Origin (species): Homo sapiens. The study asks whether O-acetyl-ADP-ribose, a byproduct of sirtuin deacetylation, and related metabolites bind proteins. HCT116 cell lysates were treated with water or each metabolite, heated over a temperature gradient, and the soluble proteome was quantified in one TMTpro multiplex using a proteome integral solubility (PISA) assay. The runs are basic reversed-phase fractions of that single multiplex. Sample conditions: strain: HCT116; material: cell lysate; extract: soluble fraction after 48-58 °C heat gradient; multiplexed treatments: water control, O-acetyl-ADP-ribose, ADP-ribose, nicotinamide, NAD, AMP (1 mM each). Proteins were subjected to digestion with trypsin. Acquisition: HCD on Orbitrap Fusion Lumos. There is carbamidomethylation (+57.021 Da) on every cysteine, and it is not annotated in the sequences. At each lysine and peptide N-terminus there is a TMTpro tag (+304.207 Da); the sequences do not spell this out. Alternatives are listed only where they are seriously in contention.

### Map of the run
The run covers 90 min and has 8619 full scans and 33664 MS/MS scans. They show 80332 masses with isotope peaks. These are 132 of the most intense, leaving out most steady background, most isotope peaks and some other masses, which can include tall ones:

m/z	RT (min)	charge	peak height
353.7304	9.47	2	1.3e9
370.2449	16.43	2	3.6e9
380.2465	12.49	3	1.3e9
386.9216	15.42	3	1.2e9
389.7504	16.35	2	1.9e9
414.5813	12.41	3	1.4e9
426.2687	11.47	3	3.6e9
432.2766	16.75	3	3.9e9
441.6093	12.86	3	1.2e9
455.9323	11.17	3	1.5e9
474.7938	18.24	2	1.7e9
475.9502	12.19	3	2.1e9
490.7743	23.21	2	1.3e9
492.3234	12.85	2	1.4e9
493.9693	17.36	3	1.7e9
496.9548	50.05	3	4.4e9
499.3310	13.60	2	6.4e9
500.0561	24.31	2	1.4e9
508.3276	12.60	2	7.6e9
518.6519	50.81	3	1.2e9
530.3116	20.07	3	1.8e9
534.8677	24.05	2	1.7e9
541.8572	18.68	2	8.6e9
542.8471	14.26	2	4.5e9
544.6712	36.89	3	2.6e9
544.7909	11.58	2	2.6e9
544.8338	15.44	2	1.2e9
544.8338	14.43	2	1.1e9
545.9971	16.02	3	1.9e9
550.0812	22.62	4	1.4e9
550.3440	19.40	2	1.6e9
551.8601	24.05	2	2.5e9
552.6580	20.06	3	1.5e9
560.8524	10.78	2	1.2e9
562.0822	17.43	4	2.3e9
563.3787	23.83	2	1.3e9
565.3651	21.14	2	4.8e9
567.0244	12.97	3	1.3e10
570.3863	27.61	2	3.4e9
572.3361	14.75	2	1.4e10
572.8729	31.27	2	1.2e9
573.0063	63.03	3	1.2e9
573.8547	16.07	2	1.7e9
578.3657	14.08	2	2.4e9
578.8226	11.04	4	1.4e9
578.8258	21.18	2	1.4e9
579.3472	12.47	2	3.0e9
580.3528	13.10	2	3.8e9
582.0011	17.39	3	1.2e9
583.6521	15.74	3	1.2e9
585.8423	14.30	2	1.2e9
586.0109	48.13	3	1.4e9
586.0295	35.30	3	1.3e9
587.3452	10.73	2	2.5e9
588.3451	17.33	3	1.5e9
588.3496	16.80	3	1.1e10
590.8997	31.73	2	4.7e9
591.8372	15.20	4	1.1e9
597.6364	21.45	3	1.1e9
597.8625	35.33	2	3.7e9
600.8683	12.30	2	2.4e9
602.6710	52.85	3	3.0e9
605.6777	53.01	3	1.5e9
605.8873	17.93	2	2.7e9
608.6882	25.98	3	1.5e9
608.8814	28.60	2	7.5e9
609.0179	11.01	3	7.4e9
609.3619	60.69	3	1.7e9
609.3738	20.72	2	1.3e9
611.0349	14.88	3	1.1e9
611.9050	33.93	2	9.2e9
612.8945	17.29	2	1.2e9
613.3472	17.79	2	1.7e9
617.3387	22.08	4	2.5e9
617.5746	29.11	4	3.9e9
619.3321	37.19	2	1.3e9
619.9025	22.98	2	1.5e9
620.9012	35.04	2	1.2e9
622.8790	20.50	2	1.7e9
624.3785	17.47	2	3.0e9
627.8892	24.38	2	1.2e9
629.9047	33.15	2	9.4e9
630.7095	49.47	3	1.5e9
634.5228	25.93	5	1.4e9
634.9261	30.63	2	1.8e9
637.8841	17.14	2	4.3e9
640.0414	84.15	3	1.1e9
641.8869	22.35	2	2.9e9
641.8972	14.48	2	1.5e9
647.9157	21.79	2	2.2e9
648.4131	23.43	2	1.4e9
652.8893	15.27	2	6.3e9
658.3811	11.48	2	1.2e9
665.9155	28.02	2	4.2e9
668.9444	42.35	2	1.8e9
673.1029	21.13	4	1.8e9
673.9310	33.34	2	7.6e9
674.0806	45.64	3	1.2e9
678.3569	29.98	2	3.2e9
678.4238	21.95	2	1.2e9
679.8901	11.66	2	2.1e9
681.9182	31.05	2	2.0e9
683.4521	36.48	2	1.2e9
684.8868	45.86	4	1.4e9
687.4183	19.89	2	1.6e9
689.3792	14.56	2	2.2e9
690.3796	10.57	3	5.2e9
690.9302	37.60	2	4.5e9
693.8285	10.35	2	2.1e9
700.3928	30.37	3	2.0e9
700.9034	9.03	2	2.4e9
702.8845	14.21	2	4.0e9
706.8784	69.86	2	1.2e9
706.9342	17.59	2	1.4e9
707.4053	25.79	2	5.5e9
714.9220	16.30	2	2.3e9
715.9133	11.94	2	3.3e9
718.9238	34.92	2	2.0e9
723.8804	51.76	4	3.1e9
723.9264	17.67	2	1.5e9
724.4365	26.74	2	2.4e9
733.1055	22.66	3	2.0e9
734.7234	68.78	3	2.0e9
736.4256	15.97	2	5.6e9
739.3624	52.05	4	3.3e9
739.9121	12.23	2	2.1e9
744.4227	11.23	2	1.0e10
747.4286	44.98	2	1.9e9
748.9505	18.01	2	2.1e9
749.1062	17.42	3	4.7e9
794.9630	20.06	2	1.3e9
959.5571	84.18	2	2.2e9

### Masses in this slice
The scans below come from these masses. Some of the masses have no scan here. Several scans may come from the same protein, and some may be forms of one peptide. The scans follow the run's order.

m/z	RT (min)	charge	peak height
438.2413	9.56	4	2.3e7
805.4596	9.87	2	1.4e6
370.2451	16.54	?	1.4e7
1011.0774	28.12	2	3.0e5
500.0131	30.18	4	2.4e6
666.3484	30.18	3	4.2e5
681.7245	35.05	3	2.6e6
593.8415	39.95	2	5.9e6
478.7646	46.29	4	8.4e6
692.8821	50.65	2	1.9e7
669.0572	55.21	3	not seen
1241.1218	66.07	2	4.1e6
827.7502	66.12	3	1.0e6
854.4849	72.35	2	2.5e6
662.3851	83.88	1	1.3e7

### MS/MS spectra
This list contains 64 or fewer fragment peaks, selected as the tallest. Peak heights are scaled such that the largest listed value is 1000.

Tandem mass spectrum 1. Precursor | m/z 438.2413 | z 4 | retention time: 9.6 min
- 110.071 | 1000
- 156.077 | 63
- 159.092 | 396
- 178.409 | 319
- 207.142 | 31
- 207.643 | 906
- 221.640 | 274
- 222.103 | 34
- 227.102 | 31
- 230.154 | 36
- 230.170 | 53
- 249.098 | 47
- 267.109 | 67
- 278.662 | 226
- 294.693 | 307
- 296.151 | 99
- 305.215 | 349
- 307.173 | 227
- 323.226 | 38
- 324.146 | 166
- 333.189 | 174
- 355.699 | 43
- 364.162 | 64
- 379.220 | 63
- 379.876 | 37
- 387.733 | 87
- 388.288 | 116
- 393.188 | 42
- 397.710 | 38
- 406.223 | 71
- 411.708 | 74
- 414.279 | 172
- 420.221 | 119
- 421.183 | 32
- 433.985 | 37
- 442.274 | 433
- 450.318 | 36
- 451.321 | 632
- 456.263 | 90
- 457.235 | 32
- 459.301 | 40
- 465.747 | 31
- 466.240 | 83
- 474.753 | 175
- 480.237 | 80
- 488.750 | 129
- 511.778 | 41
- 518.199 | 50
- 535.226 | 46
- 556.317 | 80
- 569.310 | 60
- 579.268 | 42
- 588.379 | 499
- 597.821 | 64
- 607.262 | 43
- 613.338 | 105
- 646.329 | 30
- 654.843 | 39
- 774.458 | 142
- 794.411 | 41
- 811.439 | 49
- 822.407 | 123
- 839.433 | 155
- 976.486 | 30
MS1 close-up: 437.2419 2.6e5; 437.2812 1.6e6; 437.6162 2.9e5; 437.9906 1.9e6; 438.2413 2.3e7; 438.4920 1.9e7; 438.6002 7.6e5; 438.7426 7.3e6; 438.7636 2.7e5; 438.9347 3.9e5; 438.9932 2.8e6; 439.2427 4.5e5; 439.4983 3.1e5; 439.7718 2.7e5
Identified fragments: 451.321 [y1 +K]; 588.379 [y2 +H]; 294.693 [y2++]; 774.458 [y3 +W]; 387.733 [y3++]; 456.263 [y4++ +H]; 569.310 [y6++ +PE]; 379.876 [y6+++]; 597.821 [y7++ +G]; 654.843 [y8++ +N]; 442.274 [b1 +H]; 221.640 [b1++]; 556.317 [b2 +N]; 278.662 [b2++]; 613.338 [b3 +G]; 307.173 [b3++]; 355.699 [b4++ +P]; 839.433 [b5 +E]; 420.221 [b5++]; 976.486 [b6 +H]; 488.750 [b6++]; 379.220 [y3-NH3++]; 511.778 [y5-H2O++]; 646.329 [y8-NH3++]; 822.407 [b5-NH3]; 411.708 [b5-NH3++]; 480.237 [b6-NH3++]; 414.279 [a1]; 811.439 [a5]; 433.985 [parent-NH3++++]; 227.102 [internal-PE]; 249.098 [internal-EH-H2O]; 267.109 [internal-EH]; 296.151 [internal-HW-CO]; 324.146 [internal-HW]; 364.162 [internal-PEH]; 421.183 [internal-GPEH]; 110.071 [imm. H]; 159.092 [imm. W]; 305.215 [intact tag]
Putative IDs:
1. HNGPEHWHK [confident, 99%]
From: Carbonic anhydrase 2 (CA2, P00918)

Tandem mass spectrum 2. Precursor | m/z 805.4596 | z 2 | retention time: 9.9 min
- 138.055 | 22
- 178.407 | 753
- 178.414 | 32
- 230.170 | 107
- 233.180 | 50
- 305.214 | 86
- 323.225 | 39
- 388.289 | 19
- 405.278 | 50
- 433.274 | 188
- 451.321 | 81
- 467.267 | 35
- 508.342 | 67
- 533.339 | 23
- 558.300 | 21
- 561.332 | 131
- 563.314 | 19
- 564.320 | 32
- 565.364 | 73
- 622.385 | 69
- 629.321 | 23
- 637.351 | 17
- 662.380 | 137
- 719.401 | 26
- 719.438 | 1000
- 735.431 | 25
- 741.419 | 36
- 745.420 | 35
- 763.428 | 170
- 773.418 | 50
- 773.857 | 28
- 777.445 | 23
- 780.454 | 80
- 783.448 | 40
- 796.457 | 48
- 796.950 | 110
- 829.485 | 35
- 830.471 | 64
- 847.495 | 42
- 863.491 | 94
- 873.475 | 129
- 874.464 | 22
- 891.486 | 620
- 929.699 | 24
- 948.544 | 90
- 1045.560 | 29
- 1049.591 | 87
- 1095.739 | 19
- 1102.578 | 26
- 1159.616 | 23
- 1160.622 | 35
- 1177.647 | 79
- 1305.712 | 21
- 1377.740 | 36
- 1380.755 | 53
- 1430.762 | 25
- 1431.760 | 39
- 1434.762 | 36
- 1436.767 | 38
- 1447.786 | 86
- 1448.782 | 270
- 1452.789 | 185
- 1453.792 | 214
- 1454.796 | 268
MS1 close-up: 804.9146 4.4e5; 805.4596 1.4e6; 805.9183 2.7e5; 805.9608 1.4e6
Identified fragments: 451.321 [y1 +K]; 508.342 [y2 +G]; 565.364 [y3 +G]; 622.385 [y4 +G]; 719.438 [y5 +P]; 847.495 [y6 +Q]; 948.544 [y7 +T]; 1049.591 [y8 +T]; 1177.647 [y9 +Q]; 433.274 [b1 +Q]; 561.332 [b2 +Q]; 662.380 [b3 +T]; 763.428 [b4 +T]; 891.486 [b5 +Q]; 1045.560 [b7 +PG]; 1102.578 [b8 +G]; 830.471 [y6-NH3]; 1160.622 [y9-NH3]; 745.420 [b4-H2O]; 873.475 [b5-H2O]; 874.464 [b5-NH3]; 405.278 [a1]; 533.339 [a2]; 735.431 [a4]; 863.491 [a5]; 796.457 [parent-H2O++]; 796.950 [parent-NH3++]; 305.214 [intact tag]
Putative IDs:
1. QQTTQPGGGK [confident, 99%]
From: THUMP domain-containing protein 1 (THUMPD1, Q9NXG2)

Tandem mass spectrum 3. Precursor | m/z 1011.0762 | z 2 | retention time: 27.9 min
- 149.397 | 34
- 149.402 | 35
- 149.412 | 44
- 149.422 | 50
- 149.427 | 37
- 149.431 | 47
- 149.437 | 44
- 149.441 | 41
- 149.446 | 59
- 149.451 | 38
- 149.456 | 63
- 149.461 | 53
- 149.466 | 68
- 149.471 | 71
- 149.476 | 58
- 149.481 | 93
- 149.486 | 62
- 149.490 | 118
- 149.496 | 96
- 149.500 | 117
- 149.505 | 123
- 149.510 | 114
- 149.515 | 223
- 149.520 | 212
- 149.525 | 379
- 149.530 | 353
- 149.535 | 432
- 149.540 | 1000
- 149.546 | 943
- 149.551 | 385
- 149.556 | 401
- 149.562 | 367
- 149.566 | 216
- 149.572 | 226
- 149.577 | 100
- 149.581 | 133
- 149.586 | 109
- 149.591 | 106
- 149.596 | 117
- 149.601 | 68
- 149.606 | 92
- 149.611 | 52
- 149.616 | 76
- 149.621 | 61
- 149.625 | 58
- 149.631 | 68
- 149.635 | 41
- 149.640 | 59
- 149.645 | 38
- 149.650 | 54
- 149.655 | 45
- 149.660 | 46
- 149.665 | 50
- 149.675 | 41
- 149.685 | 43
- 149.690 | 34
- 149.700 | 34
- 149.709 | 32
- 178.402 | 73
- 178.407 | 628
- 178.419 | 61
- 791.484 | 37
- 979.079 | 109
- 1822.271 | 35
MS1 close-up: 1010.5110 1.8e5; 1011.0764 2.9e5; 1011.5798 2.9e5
Identified fragments: 791.484 [b4]; 979.079 [parent-CH4SO++]
Putative IDs:
1. LVHHILQDM(ox)YK [possible, 60%]
From: THUMP domain-containing protein 1 (THUMPD1, Q9NXG2), if the peptide is right

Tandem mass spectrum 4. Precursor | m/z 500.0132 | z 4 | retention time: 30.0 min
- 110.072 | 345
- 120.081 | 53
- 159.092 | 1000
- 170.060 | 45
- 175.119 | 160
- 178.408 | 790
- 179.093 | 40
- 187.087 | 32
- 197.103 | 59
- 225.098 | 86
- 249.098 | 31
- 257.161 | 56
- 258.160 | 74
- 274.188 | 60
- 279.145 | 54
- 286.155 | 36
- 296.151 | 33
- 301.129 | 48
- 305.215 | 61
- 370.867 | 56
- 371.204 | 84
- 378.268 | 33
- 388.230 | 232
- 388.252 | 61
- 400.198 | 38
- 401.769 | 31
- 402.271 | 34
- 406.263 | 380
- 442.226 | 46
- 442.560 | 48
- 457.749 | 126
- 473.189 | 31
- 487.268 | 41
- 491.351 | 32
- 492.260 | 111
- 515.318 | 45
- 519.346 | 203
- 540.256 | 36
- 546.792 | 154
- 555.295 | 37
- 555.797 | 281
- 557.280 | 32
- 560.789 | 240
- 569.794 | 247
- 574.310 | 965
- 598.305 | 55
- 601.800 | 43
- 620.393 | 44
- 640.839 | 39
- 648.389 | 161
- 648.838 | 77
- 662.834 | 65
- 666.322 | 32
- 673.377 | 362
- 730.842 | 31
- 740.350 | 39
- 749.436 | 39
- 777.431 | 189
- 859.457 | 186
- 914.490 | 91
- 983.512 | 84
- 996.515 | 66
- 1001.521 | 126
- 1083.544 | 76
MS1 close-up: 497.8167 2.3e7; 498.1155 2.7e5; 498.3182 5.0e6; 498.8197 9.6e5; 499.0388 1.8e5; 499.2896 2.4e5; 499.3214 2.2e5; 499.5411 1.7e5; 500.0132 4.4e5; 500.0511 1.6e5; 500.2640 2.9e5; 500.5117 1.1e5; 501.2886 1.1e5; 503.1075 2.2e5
Identified fragments: 175.119 [y1 +R]; 274.188 [y2 +V]; 388.230 [y3 +N]; 574.310 [y4 +W]; 673.377 [y5 +V]; 859.457 [y6 +W]; 996.515 [y7 +H]; 1083.544 [y8 +S]; 406.263 [b1 +T]; 519.346 [b2 +L]; 648.389 [b3 +E]; 777.431 [b4 +E]; 914.490 [b5 +H]; 457.749 [b5++]; 1001.521 [b6 +S]; 569.794 [b7++ +H]; 662.834 [b8++ +W]; 442.226 [b8+++]; 257.161 [y2-NH3]; 371.204 [y3-NH3]; 557.280 [y4-NH3]; 279.145 [y4-NH3++]; 601.800 [y9-H2O++]; 666.322 [y10-H2O++]; 730.842 [y11-H2O++]; 983.512 [b6-H2O]; 492.260 [b6-H2O++]; 560.789 [b7-H2O++]; 378.268 [a1]; 491.351 [a2]; 620.393 [a3]; 749.436 [a4]; 197.103 [internal-HS-CO]; 225.098 [internal-HS]; 258.160 [internal-WV-CO]; 286.155 [internal-WV]; 301.129 [internal-WN]; 400.198 [internal-VWN]; 110.072 [imm. H]; 159.092 [imm. W]; 305.215 [intact tag]; 442.560 [b8+++ isotope]
Putative IDs:
1. TLEEHSHWVWNVR [confident, 99%]
From: EARP and GARP complex-interacting protein 1 (EIPR1, Q53HC9)

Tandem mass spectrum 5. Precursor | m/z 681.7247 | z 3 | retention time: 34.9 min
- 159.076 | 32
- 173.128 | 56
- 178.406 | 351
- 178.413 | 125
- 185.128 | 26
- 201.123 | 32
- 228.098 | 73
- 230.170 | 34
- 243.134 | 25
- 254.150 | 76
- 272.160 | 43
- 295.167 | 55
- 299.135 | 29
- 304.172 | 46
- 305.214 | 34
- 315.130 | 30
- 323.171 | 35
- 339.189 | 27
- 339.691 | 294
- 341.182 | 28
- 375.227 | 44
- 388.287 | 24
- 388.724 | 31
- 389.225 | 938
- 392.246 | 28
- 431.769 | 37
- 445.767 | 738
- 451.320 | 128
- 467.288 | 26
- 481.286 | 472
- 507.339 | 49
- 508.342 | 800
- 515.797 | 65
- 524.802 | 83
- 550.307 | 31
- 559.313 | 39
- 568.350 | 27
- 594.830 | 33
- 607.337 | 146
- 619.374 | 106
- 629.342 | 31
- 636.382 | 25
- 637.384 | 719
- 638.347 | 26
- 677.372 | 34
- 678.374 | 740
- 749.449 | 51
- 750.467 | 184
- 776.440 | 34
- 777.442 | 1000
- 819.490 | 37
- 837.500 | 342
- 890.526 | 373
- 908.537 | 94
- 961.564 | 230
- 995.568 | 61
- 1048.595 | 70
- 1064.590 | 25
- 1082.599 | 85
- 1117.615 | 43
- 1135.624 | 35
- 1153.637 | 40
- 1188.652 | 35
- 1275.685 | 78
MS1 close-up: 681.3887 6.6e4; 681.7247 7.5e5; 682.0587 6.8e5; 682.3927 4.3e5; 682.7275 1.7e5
Identified fragments: 451.320 [y1 +K]; 508.342 [y2 +G]; 637.384 [y3 +E]; 750.467 [y4 +L]; 837.500 [y5 +S]; 908.537 [y6 +A]; 995.568 [y7 +S]; 1082.599 [y8 +S]; 1153.637 [y9 +A]; 392.246 [b1 +S]; 607.337 [b3 +SQ]; 678.374 [b4 +A]; 777.442 [b5 +V]; 890.526 [b6 +L]; 961.564 [b7 +A]; 1048.595 [b8 +S]; 1135.624 [b9 +S]; 619.374 [y3-H2O]; 819.490 [y5-H2O]; 445.767 [y6-H2O++]; 1064.590 [y8-H2O]; 1117.615 [b9-H2O]; 1188.652 [b10-H2O]; 1275.685 [b11-H2O]; 749.449 [a5]; 159.076 [internal-AS]; 173.128 [internal-SL-CO]; 185.128 [internal-LA]; 201.123 [internal-SL]; 243.134 [internal-LE]; 254.150 [internal-LAS-H2O]; 272.160 [internal-LAS]; 305.214 [intact tag]
Putative IDs:
1. SSQAVLASSASLEGK [confident, 99%]
From: EARP and GARP complex-interacting protein 1 (EIPR1, Q53HC9)

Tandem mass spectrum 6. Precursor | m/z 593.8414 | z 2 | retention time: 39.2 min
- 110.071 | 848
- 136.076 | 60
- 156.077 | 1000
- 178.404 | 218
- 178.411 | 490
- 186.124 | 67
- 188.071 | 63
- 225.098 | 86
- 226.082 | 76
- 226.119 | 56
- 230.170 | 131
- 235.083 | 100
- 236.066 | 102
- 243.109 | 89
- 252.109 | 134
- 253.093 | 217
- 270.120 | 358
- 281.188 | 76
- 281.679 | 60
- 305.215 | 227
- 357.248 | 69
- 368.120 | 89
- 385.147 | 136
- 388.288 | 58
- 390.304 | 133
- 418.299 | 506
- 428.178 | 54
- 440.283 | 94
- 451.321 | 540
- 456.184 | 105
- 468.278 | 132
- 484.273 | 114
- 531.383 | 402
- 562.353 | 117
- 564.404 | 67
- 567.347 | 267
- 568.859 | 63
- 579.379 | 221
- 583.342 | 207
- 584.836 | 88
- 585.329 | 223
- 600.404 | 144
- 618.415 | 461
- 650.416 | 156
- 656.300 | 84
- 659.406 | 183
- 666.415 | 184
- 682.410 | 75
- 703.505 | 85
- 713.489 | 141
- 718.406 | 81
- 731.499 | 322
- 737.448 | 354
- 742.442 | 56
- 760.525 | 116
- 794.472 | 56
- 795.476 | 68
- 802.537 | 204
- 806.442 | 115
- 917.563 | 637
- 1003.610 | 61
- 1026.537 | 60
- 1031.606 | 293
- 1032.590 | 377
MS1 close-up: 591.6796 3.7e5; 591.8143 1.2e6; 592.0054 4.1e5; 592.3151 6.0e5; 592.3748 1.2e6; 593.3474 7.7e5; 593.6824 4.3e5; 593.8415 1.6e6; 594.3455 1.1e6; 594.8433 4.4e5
Identified fragments: 156.077 [y1 +H]; 270.120 [y2 +N]; 385.147 [y3 +D]; 456.184 [y4 +A]; 656.300 [y6 +SL]; 418.299 [b1 +I]; 531.383 [b2 +I]; 618.415 [b3 +S]; 731.499 [b4 +L]; 802.537 [b5 +A]; 917.563 [b6 +D]; 1031.606 [b7 +N]; 252.109 [y2-H2O]; 253.093 [y2-NH3]; 368.120 [y3-NH3]; 600.404 [b3-H2O]; 713.489 [b4-H2O]; 390.304 [a1]; 703.505 [a4]; 1003.610 [a7]; 584.836 [parent-H2O++]; 585.329 [parent-NH3++]; 110.071 [imm. H]; 305.215 [intact tag]
Putative IDs:
1. IISLADNH [confident, 99%]
From: EARP and GARP complex-interacting protein 1 (EIPR1, Q53HC9)

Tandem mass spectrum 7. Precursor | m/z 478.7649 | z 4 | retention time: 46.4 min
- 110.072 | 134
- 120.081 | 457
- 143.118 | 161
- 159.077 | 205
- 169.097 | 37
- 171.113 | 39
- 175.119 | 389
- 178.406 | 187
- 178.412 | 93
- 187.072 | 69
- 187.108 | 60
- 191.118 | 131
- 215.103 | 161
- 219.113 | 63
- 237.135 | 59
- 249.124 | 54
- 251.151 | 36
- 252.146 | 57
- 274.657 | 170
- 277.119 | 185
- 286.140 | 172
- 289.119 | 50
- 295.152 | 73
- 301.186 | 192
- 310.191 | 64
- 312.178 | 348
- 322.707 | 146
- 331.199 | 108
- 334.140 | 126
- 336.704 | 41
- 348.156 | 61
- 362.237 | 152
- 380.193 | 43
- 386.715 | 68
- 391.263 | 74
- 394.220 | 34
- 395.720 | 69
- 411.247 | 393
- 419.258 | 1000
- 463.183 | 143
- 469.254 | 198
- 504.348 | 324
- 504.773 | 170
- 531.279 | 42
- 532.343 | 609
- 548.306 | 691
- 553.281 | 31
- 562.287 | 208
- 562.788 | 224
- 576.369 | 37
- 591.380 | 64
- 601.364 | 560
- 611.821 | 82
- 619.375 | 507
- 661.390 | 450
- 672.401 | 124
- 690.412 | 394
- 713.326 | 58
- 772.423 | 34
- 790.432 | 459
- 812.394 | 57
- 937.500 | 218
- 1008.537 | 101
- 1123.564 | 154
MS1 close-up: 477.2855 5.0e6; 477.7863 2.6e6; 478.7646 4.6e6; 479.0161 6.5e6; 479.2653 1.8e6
Identified fragments: 175.119 [y1 +R]; 312.178 [y2 +H]; 411.247 [y3 +V]; 548.306 [y4 +H]; 274.657 [y4++]; 661.390 [y5 +I]; 331.199 [y5++]; 790.432 [y6 +E]; 395.720 [y6++]; 937.500 [y7 +F]; 469.254 [y7++]; 1008.537 [y8 +A]; 504.773 [y8++]; 1123.564 [y9 +D]; 562.287 [y9++]; 611.821 [y10++ +V]; 362.237 [b1 +G]; 419.258 [b2 +G]; 532.343 [b3 +L]; 619.375 [b4 +S]; 690.412 [b5 +A]; 295.152 [y2-NH3]; 394.220 [y3-NH3]; 531.279 [y4-NH3]; 772.423 [y6-H2O]; 386.715 [y6-H2O++]; 553.281 [y9-H2O++]; 601.364 [b4-H2O]; 672.401 [b5-H2O]; 391.263 [a2]; 504.348 [a3]; 591.380 [a4]; 143.118 [internal-GL-CO]; 159.077 [internal-SA]; 171.113 [internal-GL]; 187.072 [internal-DA]; 187.108 [internal-VD-CO]; 191.118 [internal-AF-CO]; 215.103 [internal-VD]; 219.113 [internal-AF]; 237.135 [internal-HV]; 249.124 [internal-FE-CO]; 251.151 [internal-IH]; 277.119 [internal-FE]; 286.140 [internal-AVD]; 334.140 [internal-DAF]; 348.156 [internal-AFE]; 380.193 [internal-EIH]; 463.183 [internal-DAFE]; 110.072 [imm. H]; 120.081 [imm. F]; 562.788 [y9++ isotope]
Putative IDs:
1. GGLSAVDAFEIHVHR [confident, 99%]
From: Dystroglycan 1 (DAG1, Q14118)

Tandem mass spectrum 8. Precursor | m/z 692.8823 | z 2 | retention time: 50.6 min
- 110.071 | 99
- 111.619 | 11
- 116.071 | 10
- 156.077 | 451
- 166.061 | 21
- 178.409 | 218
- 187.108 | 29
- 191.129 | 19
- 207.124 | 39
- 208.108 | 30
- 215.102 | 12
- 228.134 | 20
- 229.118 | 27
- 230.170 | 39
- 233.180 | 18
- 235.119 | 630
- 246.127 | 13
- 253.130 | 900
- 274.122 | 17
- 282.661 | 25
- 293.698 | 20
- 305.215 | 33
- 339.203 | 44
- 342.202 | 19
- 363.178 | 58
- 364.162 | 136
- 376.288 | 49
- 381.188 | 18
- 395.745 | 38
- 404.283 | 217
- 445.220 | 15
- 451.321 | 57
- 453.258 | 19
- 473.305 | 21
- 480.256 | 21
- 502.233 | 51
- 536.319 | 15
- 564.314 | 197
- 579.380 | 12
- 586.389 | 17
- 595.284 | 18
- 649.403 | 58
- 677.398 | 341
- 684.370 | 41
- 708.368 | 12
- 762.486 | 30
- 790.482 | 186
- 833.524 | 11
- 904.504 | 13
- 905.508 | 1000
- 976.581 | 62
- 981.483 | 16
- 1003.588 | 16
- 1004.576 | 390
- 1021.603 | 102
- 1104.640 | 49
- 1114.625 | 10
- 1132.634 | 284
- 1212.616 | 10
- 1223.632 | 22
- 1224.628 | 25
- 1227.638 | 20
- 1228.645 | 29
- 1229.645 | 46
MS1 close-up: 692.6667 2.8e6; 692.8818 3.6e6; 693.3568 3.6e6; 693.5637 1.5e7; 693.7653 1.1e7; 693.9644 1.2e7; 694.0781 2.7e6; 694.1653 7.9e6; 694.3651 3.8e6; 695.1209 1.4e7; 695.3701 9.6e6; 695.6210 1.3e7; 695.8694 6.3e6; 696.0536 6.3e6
Identified fragments: 156.077 [y1 +H]; 253.130 [y2 +P]; 381.188 [y3 +Q]; 480.256 [y4 +V]; 595.284 [y5 +D]; 708.368 [y6 +L]; 981.483 [y8 +CL]; 404.283 [b1 +V]; 564.314 [b2 +C]; 677.398 [b3 +L]; 790.482 [b4 +L]; 905.508 [b5 +D]; 1004.576 [b6 +V]; 1132.634 [b7 +Q]; 235.119 [y2-H2O]; 363.178 [y3-H2O]; 364.162 [y3-NH3]; 1114.625 [b7-H2O]; 376.288 [a1]; 536.319 [a2]; 649.403 [a3]; 762.486 [a4]; 976.581 [a6]; 1104.640 [a7]; 684.370 [parent-NH3++]; 187.108 [internal-DV-CO]; 215.102 [internal-DV]; 228.134 [internal-VQ]; 229.118 [internal-LD]; 246.127 [internal-CL-CO]; 274.122 [internal-CL]; 342.202 [internal-LLD]; 502.233 [internal-CLLD]; 110.071 [imm. H]; 305.215 [intact tag]
Putative IDs:
1. VCLLDVQPH [confident, 99%]
From: MAGUK p55 subfamily member 7 (MPP7, Q5T2T1)

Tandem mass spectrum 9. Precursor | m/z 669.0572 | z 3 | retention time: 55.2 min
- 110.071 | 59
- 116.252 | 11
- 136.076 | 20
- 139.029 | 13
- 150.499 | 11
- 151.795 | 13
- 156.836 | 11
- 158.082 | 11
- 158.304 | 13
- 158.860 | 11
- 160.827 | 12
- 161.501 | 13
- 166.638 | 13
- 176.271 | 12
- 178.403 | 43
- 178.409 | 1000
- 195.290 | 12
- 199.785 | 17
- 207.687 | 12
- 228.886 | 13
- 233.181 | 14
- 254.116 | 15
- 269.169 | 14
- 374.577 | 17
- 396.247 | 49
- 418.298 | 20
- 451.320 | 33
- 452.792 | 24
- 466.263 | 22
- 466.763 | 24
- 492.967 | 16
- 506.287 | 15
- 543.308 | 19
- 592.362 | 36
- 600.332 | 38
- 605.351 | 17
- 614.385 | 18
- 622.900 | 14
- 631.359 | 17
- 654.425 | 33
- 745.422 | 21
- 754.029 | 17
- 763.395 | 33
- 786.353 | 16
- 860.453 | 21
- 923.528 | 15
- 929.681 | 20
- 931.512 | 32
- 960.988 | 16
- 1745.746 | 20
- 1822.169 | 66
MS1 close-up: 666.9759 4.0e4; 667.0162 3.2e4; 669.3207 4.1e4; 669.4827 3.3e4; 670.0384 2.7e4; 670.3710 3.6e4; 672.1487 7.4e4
Identified fragments: 451.320 [y1 +K]; 614.385 [y2 +Y]; 745.422 [y3 +M]; 860.453 [y4 +D]; 418.298 [b1 +L]; 654.425 [b3 +VH]; 396.247 [b4++ +H]; 452.792 [b5++ +I]; 110.071 [imm. H]; 136.076 [imm. Y]
Putative IDs:
1. LVHHILQDMYK [probable, 90%]
From: THUMP domain-containing protein 1 (THUMPD1, Q9NXG2)

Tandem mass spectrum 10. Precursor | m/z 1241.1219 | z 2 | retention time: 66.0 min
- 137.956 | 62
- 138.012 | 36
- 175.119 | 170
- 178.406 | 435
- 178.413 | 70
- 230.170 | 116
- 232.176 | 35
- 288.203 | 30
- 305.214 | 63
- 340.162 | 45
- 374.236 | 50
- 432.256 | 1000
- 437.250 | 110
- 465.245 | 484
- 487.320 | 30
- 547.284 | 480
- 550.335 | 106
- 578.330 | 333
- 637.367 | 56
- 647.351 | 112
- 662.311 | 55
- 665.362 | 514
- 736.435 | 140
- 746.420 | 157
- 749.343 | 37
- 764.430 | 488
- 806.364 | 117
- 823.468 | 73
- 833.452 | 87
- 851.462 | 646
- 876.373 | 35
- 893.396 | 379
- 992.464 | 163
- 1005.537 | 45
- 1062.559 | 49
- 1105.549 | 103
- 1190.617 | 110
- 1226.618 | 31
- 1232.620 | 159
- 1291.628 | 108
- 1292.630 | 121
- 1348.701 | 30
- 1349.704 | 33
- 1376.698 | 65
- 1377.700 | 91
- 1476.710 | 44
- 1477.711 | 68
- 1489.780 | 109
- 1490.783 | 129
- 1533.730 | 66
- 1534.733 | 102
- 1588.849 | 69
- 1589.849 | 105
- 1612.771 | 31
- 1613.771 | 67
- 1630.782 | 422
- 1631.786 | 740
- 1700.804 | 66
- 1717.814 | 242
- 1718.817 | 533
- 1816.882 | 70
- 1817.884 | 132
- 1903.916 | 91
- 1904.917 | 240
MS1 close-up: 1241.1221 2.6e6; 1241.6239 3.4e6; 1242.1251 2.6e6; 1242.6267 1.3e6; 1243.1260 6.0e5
Identified fragments: 175.119 [y1 +R]; 288.203 [y2 +L]; 432.256 [y4 +GS]; 547.284 [y5 +D]; 662.311 [y6 +D]; 749.343 [y7 +S]; 806.364 [y8 +G]; 893.396 [y9 +S]; 992.464 [y10 +V]; 1105.549 [y11 +L]; 1291.628 [y12 +W]; 1476.710 [y14 +GQ]; 1533.730 [y15 +G]; 1630.782 [y16 +P]; 1717.814 [y17 +S]; 1816.882 [y18 +V]; 1903.916 [y19 +S]; 465.245 [b1 +C]; 578.330 [b2 +L]; 665.362 [b3 +S]; 764.430 [b4 +V]; 851.462 [b5 +S]; 1005.537 [b7 +PG]; 1062.559 [b8 +G]; 1190.617 [b9 +Q]; 1376.698 [b10 +W]; 1489.780 [b11 +L]; 1588.849 [b12 +V]; 876.373 [y9-NH3]; 1612.771 [y16-H2O]; 647.351 [b3-H2O]; 746.420 [b4-H2O]; 833.452 [b5-H2O]; 437.250 [a1]; 550.335 [a2]; 637.367 [a3]; 736.435 [a4]; 823.468 [a5]; 1348.701 [a10]; 1232.620 [parent-NH3++]; 340.162 [internal-PGGQ]; 305.214 [intact tag]; 1292.630 [y12 isotope]; 1349.704 [a10 isotope]; 1377.700 [b10 isotope]; 1477.711 [y14 isotope]; 1490.783 [b11 isotope]; 1534.733 [y15 isotope]; 1589.849 [b12 isotope]; 1631.786 [y16 isotope]; 1817.884 [y18 isotope]
Putative IDs:
1. CLSVSPGGQWLVSGSDDGSLR [confident, 99%]
From: Ribosome biogenesis protein BOP1 (BOP1, Q14137)

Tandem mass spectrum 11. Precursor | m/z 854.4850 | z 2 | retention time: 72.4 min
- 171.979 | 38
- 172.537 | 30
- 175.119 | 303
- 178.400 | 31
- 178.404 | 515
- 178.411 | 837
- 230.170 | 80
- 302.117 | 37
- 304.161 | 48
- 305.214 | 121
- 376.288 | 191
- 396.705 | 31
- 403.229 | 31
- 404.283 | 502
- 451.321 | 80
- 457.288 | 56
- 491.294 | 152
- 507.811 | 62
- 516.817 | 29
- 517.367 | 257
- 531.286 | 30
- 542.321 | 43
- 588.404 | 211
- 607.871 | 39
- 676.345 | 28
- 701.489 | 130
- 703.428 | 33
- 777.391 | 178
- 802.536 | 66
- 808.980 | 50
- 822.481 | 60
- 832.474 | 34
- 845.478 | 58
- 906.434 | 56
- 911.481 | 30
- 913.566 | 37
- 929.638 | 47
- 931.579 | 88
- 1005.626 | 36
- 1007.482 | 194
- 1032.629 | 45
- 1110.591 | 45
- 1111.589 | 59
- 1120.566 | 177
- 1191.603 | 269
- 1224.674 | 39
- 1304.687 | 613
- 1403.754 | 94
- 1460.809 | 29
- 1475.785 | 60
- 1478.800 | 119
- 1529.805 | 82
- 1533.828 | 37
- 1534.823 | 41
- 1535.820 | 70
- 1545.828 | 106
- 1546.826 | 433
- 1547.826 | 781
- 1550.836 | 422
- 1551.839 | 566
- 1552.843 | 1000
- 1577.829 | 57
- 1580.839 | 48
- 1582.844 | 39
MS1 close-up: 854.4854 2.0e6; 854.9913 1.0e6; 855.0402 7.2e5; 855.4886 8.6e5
Identified fragments: 175.119 [y1 +R]; 304.161 [y2 +E]; 403.229 [y3 +V]; 676.345 [y5 +CL]; 777.391 [y6 +T]; 906.434 [y7 +E]; 1007.482 [y8 +T]; 1120.566 [y9 +L]; 1191.603 [y10 +A]; 1304.687 [y11 +L]; 404.283 [b1 +V]; 517.367 [b2 +L]; 588.404 [b3 +A]; 701.489 [b4 +L]; 802.536 [b5 +T]; 931.579 [b6 +E]; 1032.629 [b7 +T]; 913.566 [b6-H2O]; 376.288 [a1]; 845.478 [parent-H2O++]; 305.214 [intact tag]
Putative IDs:
1. VLALTETCLVER [confident, 99%]
From: DnaJ homolog subfamily C member 13 (DNAJC13, O75165)

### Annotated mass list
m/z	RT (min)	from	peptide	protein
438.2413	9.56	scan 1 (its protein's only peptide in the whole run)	HNGPEHWHK	CA2 (rests on one peptide)
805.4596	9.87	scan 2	QQTTQPGGGK	THUMPD1
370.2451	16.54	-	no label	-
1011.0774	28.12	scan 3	LVHHILQDM(ox)YK (uncertain)	THUMPD1, if the peptide is right
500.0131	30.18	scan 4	TLEEHSHWVWNVR	EIPR1
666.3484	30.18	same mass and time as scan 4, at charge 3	TLEEHSHWVWNVR	EIPR1
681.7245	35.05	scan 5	SSQAVLASSASLEGK	EIPR1
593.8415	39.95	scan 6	IISLADNH	EIPR1
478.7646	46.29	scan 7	GGLSAVDAFEIHVHR	DAG1
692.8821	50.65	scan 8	VCLLDVQPH	MPP7
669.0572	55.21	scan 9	LVHHILQDMYK	THUMPD1
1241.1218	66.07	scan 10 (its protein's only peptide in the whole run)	CLSVSPGGQWLVSGSDDGSLR	BOP1 (rests on one peptide)
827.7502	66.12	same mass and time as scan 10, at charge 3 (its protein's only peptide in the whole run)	CLSVSPGGQWLVSGSDDGSLR	BOP1 (rests on one peptide)
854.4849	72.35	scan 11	VLALTETCLVER	DNAJC13
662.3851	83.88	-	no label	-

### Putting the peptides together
- Scans 2 and 9: 2 peptides of THUMP domain-containing protein 1 (THUMPD1, Q9NXG2). These scans cover residues 6-15 and 140-150 of its 353 residues. Scan 3 may belong here too.
- Scans 4, 5 and 6: 3 peptides of EARP and GARP complex-interacting protein 1 (EIPR1, Q53HC9). These scans cover residues 151-158, 168-182 and 267-279 of its 387 residues.